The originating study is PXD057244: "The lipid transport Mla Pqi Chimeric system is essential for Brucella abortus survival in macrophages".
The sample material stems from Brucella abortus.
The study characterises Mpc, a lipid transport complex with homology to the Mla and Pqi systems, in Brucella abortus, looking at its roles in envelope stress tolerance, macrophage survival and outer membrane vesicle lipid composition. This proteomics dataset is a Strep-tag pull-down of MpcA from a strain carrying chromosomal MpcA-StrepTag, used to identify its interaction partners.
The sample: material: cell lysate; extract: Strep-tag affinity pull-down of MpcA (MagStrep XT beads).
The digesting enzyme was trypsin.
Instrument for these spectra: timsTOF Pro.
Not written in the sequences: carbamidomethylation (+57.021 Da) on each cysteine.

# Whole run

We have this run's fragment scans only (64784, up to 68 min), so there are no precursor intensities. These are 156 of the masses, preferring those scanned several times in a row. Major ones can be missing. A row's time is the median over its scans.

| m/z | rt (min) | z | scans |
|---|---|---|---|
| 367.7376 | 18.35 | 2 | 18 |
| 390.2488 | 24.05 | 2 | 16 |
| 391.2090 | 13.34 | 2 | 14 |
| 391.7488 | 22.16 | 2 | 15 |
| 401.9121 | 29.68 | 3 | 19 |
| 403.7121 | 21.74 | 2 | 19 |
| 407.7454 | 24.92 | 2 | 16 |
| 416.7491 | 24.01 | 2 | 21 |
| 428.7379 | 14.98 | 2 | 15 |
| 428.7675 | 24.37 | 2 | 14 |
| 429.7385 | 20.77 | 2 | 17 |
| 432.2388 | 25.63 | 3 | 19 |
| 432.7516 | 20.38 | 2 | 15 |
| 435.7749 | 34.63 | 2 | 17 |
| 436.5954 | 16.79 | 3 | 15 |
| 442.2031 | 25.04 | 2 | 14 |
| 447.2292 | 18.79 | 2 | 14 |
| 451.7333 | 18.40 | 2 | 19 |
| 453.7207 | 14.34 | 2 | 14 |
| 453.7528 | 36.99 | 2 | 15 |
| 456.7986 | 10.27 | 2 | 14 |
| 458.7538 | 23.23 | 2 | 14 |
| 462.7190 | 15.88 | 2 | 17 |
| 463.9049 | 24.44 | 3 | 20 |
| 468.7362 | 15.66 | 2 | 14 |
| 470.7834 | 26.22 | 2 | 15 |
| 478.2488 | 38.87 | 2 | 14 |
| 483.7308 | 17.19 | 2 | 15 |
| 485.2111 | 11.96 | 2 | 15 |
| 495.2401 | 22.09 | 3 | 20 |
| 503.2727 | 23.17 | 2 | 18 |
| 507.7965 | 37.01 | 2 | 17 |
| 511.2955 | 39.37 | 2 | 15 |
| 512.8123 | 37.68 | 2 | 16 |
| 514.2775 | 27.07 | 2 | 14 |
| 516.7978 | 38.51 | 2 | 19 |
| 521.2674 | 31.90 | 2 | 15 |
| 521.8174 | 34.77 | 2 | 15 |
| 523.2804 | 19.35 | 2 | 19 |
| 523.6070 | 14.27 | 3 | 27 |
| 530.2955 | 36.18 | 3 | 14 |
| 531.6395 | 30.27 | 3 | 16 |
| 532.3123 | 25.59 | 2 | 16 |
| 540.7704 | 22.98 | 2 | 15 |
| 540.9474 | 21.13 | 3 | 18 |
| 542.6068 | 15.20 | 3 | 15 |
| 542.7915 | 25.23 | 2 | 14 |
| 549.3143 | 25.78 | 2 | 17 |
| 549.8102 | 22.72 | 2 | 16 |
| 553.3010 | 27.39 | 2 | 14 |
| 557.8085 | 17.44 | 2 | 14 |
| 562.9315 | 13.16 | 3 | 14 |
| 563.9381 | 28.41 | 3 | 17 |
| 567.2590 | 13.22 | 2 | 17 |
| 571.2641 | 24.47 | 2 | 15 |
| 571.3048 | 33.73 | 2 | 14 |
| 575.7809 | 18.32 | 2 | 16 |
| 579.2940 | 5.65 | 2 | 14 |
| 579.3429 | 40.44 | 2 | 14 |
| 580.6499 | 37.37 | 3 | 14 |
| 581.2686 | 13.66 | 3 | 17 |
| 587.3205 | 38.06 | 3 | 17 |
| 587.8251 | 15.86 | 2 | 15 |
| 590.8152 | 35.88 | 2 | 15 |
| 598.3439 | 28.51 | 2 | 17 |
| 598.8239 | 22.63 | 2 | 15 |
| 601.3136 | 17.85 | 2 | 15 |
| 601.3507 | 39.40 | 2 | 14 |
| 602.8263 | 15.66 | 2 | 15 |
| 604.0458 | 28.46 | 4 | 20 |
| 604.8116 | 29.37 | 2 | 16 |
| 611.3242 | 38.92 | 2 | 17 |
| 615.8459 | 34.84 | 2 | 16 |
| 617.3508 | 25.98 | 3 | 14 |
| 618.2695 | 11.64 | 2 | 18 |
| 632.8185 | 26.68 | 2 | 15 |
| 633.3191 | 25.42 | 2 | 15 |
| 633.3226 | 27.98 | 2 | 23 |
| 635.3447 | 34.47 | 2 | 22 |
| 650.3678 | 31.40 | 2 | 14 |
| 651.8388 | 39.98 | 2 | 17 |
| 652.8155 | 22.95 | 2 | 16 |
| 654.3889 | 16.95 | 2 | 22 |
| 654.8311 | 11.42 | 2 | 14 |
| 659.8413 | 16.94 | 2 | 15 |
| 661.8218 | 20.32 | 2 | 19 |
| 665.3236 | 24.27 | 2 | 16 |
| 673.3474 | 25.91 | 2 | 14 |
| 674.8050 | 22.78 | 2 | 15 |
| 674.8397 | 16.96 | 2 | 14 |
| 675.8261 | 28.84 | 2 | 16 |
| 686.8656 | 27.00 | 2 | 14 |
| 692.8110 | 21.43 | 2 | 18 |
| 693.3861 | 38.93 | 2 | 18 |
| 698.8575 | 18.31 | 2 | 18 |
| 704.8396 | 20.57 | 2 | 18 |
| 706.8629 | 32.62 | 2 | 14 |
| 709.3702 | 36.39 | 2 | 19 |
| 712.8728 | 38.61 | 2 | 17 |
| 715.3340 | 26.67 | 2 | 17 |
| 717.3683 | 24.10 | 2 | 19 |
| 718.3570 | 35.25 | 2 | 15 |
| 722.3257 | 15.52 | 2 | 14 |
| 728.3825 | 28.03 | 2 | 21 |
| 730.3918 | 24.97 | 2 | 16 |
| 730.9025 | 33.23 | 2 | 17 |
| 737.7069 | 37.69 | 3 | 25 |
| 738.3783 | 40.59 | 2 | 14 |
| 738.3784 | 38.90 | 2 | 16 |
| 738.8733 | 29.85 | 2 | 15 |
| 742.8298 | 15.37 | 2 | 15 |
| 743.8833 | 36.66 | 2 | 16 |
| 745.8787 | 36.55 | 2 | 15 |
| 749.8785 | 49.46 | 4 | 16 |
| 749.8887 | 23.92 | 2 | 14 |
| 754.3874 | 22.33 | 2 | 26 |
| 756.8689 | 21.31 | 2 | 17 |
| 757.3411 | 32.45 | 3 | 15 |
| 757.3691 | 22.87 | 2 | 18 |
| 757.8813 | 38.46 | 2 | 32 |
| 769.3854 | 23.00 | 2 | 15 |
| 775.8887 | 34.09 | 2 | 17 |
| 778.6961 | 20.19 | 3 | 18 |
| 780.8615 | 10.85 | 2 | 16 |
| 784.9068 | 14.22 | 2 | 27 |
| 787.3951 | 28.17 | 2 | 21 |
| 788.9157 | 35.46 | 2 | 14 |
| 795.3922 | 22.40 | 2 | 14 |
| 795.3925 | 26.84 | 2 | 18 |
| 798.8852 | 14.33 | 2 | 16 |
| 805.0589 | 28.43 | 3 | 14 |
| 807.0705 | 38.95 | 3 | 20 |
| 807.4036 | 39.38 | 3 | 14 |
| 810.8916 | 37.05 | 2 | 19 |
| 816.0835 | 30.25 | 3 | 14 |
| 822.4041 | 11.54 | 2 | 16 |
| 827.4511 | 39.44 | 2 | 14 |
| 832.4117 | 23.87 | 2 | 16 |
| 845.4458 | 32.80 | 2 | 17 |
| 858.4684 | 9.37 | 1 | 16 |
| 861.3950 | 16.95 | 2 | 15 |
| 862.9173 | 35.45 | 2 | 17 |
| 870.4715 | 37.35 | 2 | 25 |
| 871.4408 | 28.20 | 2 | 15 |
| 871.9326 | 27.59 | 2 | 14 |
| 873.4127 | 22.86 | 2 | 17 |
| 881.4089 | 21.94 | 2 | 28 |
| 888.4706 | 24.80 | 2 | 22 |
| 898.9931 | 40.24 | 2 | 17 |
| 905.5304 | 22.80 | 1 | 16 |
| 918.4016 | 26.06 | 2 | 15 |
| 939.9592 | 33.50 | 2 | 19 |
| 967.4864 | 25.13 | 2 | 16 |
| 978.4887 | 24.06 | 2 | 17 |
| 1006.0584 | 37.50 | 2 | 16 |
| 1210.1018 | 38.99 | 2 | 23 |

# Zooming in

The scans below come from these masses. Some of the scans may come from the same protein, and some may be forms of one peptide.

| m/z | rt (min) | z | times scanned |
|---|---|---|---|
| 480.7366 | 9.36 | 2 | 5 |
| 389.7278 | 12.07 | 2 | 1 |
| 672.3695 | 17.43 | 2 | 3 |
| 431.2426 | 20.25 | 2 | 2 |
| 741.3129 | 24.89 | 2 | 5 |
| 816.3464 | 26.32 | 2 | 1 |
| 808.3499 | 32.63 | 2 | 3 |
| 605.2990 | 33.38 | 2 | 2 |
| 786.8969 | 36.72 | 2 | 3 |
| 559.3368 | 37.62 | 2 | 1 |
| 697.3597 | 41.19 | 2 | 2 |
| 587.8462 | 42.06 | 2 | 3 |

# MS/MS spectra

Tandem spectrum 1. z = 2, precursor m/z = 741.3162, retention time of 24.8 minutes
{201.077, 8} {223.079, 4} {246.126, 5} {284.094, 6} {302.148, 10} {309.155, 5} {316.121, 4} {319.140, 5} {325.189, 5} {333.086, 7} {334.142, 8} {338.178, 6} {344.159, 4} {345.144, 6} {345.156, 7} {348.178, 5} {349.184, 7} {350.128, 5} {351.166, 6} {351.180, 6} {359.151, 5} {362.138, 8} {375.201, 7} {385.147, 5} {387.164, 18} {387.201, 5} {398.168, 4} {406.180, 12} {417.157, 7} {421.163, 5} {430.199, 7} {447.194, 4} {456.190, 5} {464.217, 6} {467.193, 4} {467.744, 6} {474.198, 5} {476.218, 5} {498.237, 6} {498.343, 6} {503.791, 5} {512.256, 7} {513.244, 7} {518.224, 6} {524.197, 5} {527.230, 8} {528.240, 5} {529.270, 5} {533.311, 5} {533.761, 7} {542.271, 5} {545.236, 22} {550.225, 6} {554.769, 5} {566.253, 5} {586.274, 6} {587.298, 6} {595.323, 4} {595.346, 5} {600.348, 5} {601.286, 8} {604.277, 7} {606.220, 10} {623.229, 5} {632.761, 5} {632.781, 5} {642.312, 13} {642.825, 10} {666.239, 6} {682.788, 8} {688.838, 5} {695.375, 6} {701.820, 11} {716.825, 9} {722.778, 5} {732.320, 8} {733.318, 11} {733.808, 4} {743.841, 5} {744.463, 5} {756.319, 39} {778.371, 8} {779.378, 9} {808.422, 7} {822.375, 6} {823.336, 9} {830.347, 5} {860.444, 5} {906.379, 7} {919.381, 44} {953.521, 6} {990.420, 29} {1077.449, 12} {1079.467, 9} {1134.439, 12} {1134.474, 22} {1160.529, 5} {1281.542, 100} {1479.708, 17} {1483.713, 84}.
Peak assignments:
y(3)	349.184
y(6)	756.319
y(7)	919.381
y(8)	990.420
y(9)	1077.449
y(10)	1134.474
y(11)	1281.542
y(11)-17(2+)	632.761
b(4)-18	387.164
b(5)-18	474.198
b(6)-18	545.236
b(8)-18	823.336
ID: EAFGSAYDEYSSR
Conf.: 0.99

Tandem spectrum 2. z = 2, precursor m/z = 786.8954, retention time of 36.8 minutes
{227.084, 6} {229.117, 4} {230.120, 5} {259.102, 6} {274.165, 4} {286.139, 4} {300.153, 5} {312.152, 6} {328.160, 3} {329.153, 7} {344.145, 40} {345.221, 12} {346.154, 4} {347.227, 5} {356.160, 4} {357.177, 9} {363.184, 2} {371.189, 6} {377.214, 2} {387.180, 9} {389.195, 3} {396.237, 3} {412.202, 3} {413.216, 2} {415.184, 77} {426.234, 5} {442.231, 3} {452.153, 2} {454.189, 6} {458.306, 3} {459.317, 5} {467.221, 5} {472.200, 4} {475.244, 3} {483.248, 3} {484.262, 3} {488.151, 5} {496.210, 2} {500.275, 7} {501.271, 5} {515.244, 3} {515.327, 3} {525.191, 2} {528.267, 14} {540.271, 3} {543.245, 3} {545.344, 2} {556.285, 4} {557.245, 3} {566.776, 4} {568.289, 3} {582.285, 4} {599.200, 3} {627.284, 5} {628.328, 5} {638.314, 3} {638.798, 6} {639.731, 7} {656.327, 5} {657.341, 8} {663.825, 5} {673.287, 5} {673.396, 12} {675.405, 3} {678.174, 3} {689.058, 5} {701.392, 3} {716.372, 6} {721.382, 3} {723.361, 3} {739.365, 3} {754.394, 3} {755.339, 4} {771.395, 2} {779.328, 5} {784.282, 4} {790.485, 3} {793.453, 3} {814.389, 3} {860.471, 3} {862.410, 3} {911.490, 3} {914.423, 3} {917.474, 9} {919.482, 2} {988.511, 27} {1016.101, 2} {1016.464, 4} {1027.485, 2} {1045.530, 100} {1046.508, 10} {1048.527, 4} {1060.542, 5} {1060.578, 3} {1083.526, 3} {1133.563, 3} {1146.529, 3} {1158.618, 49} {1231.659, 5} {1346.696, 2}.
Peak assignments:
y(3)	345.221
y(4)	458.306
y(5)	545.344
y(6)	673.396
y(8)	917.474
y(9)	988.511
y(10)	1045.530
y(11)	1158.618
b(2)	229.117
b(3)	344.145
b(4)	415.184
b(5)	528.267
b(7)	656.327
y(7)-17	771.395
b(7)-18	638.314
a(5)	500.275
a(7)	628.328
int DAIG	357.177
ID: DIDAIGAEDQSIIGR
Conf.: 0.99

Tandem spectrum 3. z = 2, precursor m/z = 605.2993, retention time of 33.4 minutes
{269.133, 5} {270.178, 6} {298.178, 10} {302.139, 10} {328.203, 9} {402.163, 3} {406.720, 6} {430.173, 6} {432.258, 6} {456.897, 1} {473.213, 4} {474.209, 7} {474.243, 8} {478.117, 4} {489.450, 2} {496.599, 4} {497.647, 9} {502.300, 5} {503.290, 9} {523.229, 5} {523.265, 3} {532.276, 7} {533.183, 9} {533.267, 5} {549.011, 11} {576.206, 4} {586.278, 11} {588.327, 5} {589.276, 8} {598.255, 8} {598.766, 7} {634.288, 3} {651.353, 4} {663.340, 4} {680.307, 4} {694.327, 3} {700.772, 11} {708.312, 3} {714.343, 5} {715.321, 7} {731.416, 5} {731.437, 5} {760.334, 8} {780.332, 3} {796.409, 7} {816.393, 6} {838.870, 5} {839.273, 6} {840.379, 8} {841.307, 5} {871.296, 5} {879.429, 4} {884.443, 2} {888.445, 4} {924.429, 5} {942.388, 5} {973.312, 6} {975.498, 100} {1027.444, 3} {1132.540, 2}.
Peak assignments:
y(4)	432.258
y(5)	503.290
y(7)	731.416
y(9)	975.498
b(5)-18	576.206
b(7)-64	714.343
b(7)-18	760.334
ID: FSPM[+15.9949]DIAGISR
Conf.: 0.90

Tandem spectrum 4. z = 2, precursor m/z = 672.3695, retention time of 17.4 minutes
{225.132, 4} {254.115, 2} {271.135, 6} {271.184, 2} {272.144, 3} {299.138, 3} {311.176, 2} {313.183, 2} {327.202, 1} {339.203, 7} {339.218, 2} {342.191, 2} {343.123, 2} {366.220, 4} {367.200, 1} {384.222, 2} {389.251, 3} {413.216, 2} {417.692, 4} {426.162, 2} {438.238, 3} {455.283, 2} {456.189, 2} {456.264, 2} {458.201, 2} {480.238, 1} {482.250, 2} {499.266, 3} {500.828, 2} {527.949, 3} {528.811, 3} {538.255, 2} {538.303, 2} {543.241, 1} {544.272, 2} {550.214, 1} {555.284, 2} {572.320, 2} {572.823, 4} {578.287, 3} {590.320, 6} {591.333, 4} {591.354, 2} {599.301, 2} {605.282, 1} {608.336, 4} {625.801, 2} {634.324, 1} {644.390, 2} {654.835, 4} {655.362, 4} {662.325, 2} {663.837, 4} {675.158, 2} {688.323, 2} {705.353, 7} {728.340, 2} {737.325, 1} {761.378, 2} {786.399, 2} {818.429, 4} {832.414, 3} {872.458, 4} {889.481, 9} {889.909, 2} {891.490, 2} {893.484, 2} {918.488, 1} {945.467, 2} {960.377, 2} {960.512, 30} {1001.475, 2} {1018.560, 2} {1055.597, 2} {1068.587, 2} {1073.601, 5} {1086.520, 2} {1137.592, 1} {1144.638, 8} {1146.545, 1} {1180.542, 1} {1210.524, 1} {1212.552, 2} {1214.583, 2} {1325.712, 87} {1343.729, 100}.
Peak assignments: none made
ID: none found

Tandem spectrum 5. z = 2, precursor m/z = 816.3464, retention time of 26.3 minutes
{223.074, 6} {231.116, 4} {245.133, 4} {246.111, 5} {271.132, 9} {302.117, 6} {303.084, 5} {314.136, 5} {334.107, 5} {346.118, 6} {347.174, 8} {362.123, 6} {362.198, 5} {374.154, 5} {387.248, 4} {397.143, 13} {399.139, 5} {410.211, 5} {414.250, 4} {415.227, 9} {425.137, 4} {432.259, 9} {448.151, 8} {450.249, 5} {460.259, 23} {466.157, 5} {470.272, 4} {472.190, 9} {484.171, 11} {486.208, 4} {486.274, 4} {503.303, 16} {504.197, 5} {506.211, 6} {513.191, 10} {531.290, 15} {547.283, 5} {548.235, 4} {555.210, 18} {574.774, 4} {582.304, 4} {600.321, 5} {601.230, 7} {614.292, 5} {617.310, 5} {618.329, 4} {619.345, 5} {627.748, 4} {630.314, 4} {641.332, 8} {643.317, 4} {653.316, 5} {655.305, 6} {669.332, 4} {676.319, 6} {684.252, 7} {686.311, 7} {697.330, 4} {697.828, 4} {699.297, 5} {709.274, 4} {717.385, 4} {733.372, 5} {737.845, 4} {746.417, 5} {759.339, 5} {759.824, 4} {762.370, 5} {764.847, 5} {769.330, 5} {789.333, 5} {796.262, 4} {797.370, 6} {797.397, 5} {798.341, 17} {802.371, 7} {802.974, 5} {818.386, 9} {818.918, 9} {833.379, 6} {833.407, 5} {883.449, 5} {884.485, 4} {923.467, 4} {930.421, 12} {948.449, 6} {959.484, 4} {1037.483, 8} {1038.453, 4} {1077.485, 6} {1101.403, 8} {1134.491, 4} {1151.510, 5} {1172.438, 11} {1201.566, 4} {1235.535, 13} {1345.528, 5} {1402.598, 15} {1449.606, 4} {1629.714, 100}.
Peak assignments:
y(2)	223.074
y(4)	397.143
y(5)	484.171
y(6)	555.210
y(7)	684.252
y(11)	1101.403
y(12)	1172.438
b(4)	347.174
b(5)	460.259
b(6)	531.290
b(7)	618.329
b(10)	948.449
b(11)	1077.485
b(13)	1235.535
y(3)-64	246.111
y(5)-18	466.157
b(7)-18	600.321
b(9)-17	802.371
b(10)-18	930.421
b(16)-17	1449.606
a(5)	432.259
a(6)	503.303
ID: GAAFLASNSEEASSSGM[+15.9949]
Conf.: 0.99

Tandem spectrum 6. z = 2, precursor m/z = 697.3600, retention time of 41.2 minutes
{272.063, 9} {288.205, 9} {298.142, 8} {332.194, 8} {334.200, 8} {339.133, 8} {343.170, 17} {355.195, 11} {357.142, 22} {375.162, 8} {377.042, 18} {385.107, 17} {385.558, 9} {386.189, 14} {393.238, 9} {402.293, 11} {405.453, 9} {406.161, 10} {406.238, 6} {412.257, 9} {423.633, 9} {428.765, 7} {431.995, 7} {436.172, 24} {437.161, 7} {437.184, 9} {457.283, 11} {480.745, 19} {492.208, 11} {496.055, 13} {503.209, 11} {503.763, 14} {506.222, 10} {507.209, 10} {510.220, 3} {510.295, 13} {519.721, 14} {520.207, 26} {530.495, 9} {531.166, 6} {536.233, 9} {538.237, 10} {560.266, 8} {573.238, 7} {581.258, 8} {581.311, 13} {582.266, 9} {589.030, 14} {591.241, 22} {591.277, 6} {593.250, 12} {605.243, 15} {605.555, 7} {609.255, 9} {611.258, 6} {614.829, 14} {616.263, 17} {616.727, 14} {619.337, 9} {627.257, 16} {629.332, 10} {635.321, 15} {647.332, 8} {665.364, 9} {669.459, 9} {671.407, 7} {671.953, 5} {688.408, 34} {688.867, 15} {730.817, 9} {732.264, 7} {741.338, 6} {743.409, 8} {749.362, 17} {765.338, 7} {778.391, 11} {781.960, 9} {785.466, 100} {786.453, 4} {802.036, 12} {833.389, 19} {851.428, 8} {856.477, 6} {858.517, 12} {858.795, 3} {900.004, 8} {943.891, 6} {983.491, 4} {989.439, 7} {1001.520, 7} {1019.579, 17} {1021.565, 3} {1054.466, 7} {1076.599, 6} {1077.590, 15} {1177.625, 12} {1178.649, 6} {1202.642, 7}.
Peak assignments:
y(2)	288.205
y(5)	688.408
y(6)	785.466
y(6)(2+)	393.238
y(7)(2+)	428.765
y(8)	1019.579
y(8)(2+)	510.295
y(9)	1076.599
y(10)	1177.625
b(6)	609.255
b(4)-18	357.142
b(5)-18	520.207
b(6)-18	591.241
a(6)	581.258
ID: TDTGYAPWTIIR
Conf.: 0.99

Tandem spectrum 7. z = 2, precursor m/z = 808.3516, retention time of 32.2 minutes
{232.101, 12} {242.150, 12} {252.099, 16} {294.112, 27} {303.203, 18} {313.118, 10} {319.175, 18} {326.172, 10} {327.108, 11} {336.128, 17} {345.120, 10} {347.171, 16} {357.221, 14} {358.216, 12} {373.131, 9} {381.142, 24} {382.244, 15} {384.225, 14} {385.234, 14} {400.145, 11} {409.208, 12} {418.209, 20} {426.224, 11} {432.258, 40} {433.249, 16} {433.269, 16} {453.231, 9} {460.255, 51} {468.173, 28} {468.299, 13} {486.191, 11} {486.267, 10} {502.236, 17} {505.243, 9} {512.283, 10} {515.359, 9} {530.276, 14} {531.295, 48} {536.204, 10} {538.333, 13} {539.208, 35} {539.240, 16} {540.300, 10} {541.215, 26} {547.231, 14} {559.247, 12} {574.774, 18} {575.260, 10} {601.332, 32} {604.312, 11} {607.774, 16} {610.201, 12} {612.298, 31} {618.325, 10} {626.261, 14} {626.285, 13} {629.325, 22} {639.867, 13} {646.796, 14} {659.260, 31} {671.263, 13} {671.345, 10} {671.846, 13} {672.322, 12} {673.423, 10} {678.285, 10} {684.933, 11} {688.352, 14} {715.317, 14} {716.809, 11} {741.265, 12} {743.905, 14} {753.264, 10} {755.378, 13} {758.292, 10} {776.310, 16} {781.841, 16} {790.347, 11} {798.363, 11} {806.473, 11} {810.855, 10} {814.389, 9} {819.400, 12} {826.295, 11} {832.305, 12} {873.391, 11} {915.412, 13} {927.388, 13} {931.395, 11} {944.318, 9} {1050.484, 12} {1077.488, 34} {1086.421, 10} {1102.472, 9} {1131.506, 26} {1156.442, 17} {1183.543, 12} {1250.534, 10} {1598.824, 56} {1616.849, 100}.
Compared with scan 5, this peptide measures about 15.99 Da lighter. The peaks in common include scan 5's b(4), b(5), b(6), b(7) and b(11). Moved by the same mass: scan 5's y(5) to 468.173, y(6) to 539.208, y(12) to 1156.442.
Peak assignments:
y(3)	294.112
y(4)	381.142
y(5)	468.173
y(6)	539.208
y(12)	1156.442
b(4)	347.171
b(5)	460.255
b(6)	531.295
b(7)	618.325
b(9)	819.400
b(11)	1077.488
b(12)-17	1131.506
a(4)	319.175
a(5)	432.258
ID: GAAFLASNSEEASSSGM
Conf.: 0.99

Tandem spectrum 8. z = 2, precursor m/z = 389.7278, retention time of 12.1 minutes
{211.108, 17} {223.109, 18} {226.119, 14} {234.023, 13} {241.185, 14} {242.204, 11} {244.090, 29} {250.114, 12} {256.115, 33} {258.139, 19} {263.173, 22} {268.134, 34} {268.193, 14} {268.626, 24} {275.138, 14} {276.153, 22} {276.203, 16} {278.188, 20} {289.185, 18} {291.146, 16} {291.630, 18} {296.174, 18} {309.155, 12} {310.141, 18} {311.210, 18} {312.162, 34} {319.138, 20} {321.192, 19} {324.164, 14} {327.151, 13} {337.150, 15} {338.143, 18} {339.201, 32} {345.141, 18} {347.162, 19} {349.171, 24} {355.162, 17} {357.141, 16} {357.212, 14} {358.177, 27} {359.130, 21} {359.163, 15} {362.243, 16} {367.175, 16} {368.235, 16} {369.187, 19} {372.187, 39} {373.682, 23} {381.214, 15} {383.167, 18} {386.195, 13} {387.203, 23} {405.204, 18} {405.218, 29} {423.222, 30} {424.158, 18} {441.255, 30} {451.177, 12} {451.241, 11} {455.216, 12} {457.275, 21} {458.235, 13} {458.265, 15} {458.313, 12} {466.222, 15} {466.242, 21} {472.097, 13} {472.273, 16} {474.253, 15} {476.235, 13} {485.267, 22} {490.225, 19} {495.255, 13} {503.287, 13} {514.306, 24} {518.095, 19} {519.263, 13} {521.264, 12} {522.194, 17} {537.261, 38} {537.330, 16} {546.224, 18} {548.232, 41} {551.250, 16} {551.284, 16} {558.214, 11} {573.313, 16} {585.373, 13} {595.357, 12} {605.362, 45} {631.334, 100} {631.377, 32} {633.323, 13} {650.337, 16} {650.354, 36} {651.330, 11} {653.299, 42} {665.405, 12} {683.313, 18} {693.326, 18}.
Peak assignments: none made
ID: none found

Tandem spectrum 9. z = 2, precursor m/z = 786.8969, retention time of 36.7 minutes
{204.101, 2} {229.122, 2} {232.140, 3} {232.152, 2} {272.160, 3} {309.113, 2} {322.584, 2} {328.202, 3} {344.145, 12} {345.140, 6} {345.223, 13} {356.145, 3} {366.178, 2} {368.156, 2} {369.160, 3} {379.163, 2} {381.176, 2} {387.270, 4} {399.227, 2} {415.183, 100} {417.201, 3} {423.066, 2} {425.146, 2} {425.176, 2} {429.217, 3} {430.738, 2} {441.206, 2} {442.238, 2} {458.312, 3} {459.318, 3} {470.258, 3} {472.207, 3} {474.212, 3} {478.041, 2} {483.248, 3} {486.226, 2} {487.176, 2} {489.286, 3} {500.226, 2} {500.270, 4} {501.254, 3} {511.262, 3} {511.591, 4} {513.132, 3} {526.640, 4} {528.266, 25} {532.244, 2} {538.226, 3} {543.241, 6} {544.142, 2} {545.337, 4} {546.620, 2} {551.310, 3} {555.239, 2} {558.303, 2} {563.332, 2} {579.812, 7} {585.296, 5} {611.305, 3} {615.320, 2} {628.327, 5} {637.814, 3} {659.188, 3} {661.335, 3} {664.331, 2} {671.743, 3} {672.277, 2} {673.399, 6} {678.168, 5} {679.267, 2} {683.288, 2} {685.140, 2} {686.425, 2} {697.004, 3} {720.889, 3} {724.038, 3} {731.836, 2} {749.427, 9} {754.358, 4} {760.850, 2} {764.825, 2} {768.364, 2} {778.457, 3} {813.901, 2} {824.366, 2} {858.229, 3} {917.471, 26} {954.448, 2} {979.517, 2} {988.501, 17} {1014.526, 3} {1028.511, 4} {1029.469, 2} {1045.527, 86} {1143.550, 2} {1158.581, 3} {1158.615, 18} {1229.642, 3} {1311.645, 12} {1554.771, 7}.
The same precursor as scan 2 and at about the same time. The peaks in common include scan 2's y(3), y(4), y(5), y(6), y(8), y(9), y(10) and y(11).
Peak assignments:
y(2)	232.140
y(3)	345.223
y(4)	458.312
y(5)	545.337
y(6)	673.399
y(8)	917.471
y(9)	988.501
y(10)	1045.527
y(11)	1158.615
y(11)(2+)	579.812
y(12)	1229.642
y(12)(2+)	615.320
b(2)	229.122
b(3)	344.145
b(4)	415.183
b(5)	528.266
b(6)	585.296
y(3)-17	328.202
y(10)-17	1028.511
y(13)-17(2+)	664.331
a(5)	500.270
ID: DIDAIGAEDQSIIGR
Conf.: 0.99

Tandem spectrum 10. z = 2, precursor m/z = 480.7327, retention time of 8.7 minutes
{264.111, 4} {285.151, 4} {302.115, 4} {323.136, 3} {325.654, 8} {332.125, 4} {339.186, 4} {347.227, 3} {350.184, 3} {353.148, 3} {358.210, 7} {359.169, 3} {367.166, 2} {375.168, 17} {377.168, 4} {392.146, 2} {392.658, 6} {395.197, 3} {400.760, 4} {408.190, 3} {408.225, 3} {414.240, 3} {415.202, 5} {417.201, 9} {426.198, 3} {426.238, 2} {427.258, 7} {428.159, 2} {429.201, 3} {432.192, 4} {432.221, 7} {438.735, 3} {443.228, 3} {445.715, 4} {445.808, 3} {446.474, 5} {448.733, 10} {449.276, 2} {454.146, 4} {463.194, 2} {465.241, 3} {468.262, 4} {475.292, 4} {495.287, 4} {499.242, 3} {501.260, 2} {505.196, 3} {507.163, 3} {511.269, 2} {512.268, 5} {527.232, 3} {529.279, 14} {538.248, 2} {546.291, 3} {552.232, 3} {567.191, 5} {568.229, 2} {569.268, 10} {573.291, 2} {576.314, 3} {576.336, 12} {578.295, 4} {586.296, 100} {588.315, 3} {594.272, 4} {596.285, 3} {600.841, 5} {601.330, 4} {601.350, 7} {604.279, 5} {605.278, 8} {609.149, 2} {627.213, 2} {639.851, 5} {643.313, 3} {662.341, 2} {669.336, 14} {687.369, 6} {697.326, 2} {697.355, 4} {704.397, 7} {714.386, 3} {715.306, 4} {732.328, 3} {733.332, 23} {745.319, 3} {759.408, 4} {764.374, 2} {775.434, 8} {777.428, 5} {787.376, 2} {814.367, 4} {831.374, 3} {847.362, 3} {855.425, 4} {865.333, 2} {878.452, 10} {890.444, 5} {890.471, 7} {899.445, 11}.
Peak assignments: none made
ID: unknown

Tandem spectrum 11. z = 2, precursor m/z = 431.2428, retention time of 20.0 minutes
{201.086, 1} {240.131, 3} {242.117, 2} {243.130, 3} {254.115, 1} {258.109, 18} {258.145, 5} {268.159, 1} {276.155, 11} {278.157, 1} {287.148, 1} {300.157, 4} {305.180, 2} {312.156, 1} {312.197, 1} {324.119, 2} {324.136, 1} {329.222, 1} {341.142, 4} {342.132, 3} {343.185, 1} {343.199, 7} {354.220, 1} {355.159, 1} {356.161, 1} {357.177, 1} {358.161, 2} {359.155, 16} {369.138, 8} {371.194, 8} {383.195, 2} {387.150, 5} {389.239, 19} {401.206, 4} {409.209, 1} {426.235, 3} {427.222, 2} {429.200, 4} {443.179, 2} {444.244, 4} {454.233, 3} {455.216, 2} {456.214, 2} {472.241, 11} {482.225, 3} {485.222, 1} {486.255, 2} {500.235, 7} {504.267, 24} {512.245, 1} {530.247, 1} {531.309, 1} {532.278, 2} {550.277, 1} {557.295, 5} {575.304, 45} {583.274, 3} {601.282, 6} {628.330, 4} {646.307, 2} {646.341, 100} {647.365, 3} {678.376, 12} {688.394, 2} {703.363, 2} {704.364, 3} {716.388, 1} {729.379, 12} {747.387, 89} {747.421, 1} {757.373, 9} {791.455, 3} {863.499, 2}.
Peak assignments: none made
ID: not identified
Several fragments fit a peptide of similar m/z: LTAADLEK, charge 2, m/z 430.74; its peaks: y(2) 276.155, y(3) 389.239, b(5) 472.241, y(4) 504.267, y(5) 575.304, y(6) 646.341, y(7) 747.387

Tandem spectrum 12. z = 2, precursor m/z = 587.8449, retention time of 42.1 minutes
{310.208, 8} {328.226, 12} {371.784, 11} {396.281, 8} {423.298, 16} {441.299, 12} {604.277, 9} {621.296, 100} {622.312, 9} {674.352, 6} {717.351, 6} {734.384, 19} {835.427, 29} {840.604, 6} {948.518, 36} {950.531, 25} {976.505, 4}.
Peak assignments:
y(5)	621.296
y(6)	734.384
y(7)	835.427
y(8)	948.518
b(4)	441.299
y(5)-17	604.277
y(6)-17	717.351
b(4)-18	423.298
ID: ILLTLPYEGR
Conf.: 0.90

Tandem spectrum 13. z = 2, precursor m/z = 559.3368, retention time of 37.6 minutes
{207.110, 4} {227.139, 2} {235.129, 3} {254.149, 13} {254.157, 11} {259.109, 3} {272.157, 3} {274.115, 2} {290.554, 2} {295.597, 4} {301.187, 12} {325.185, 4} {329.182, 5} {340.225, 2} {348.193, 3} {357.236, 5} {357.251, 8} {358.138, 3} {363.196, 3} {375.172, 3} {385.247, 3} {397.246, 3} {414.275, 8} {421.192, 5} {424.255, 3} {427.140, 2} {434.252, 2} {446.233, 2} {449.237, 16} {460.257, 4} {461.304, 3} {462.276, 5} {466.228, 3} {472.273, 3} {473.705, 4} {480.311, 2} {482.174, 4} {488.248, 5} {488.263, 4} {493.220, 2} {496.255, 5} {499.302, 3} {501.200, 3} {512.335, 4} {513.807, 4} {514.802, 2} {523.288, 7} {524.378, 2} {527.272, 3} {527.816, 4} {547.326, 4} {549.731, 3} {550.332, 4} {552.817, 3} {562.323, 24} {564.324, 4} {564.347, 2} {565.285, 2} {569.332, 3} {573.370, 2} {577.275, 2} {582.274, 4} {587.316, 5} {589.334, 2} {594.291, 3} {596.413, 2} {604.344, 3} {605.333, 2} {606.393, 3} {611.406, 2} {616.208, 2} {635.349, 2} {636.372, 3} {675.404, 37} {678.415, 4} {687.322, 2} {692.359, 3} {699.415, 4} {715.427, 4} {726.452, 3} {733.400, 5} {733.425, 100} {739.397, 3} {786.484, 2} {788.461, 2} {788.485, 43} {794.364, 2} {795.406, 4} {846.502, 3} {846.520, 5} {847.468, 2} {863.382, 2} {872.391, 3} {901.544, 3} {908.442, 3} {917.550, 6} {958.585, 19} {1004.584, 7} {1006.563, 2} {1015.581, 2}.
Peak assignments:
y(5)	523.288
y(6)	636.372
y(7)	733.425
y(8)	846.502
y(9)	917.550
y(10)	1004.584
b(3)	272.157
b(4)	385.247
y(4)-17	449.237
b(3)-18	254.149
a(4)	357.251
precursor-18(2+)	550.332
int PLGG	325.185
int PLGGY	488.248
int PLGGYV	587.316
ID: LSAIPLGGYVK
Conf.: 0.90
Probably mixed in: GTGLLILTSGGK, charge 2, m/z 558.83; its peaks: b(4) 329.182, y(6) 562.323, y(7) 675.404, y(8) 788.485

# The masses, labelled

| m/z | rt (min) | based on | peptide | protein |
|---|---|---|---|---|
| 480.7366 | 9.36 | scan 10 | unassigned | - |
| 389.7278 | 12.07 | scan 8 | unassigned | - |
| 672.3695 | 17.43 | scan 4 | unassigned | - |
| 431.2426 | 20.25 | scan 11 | unassigned | - |
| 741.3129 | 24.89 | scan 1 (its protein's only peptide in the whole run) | EAFGSAYDEYSSR | Isoprenylcysteine carboxyl methyltransferase (Q576X6) (rests on one peptide) |
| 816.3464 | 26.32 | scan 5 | GAAFLASNSEEASSSGM[+15.9949] | ADP/GDP-polyphosphate phosphotransferase (Q57F61) |
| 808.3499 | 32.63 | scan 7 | GAAFLASNSEEASSSGM | ADP/GDP-polyphosphate phosphotransferase (Q57F61) |
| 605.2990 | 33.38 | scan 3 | FSPM[+15.9949]DIAGISR | ADP/GDP-polyphosphate phosphotransferase (Q57F61) |
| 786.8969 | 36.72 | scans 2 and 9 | DIDAIGAEDQSIIGR | ADP/GDP-polyphosphate phosphotransferase (Q57F61) |
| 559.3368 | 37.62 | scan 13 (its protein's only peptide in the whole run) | LSAIPLGGYVK | Zinc metalloprotease (Q57CY3) (rests on one peptide) |
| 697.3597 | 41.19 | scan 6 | TDTGYAPWTIIR | ADP/GDP-polyphosphate phosphotransferase (Q57F61) |
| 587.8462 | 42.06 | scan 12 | ILLTLPYEGR | ADP/GDP-polyphosphate phosphotransferase (Q57F61) |

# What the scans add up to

- Scans 2, 3, 5, 6, 7, 9 and 12: 5 peptides of ADP/GDP-polyphosphate phosphotransferase (BruAb1_0323, Q57F61). These scans cover residues 227-237, 252-263 and 278-319 of its 319 residues.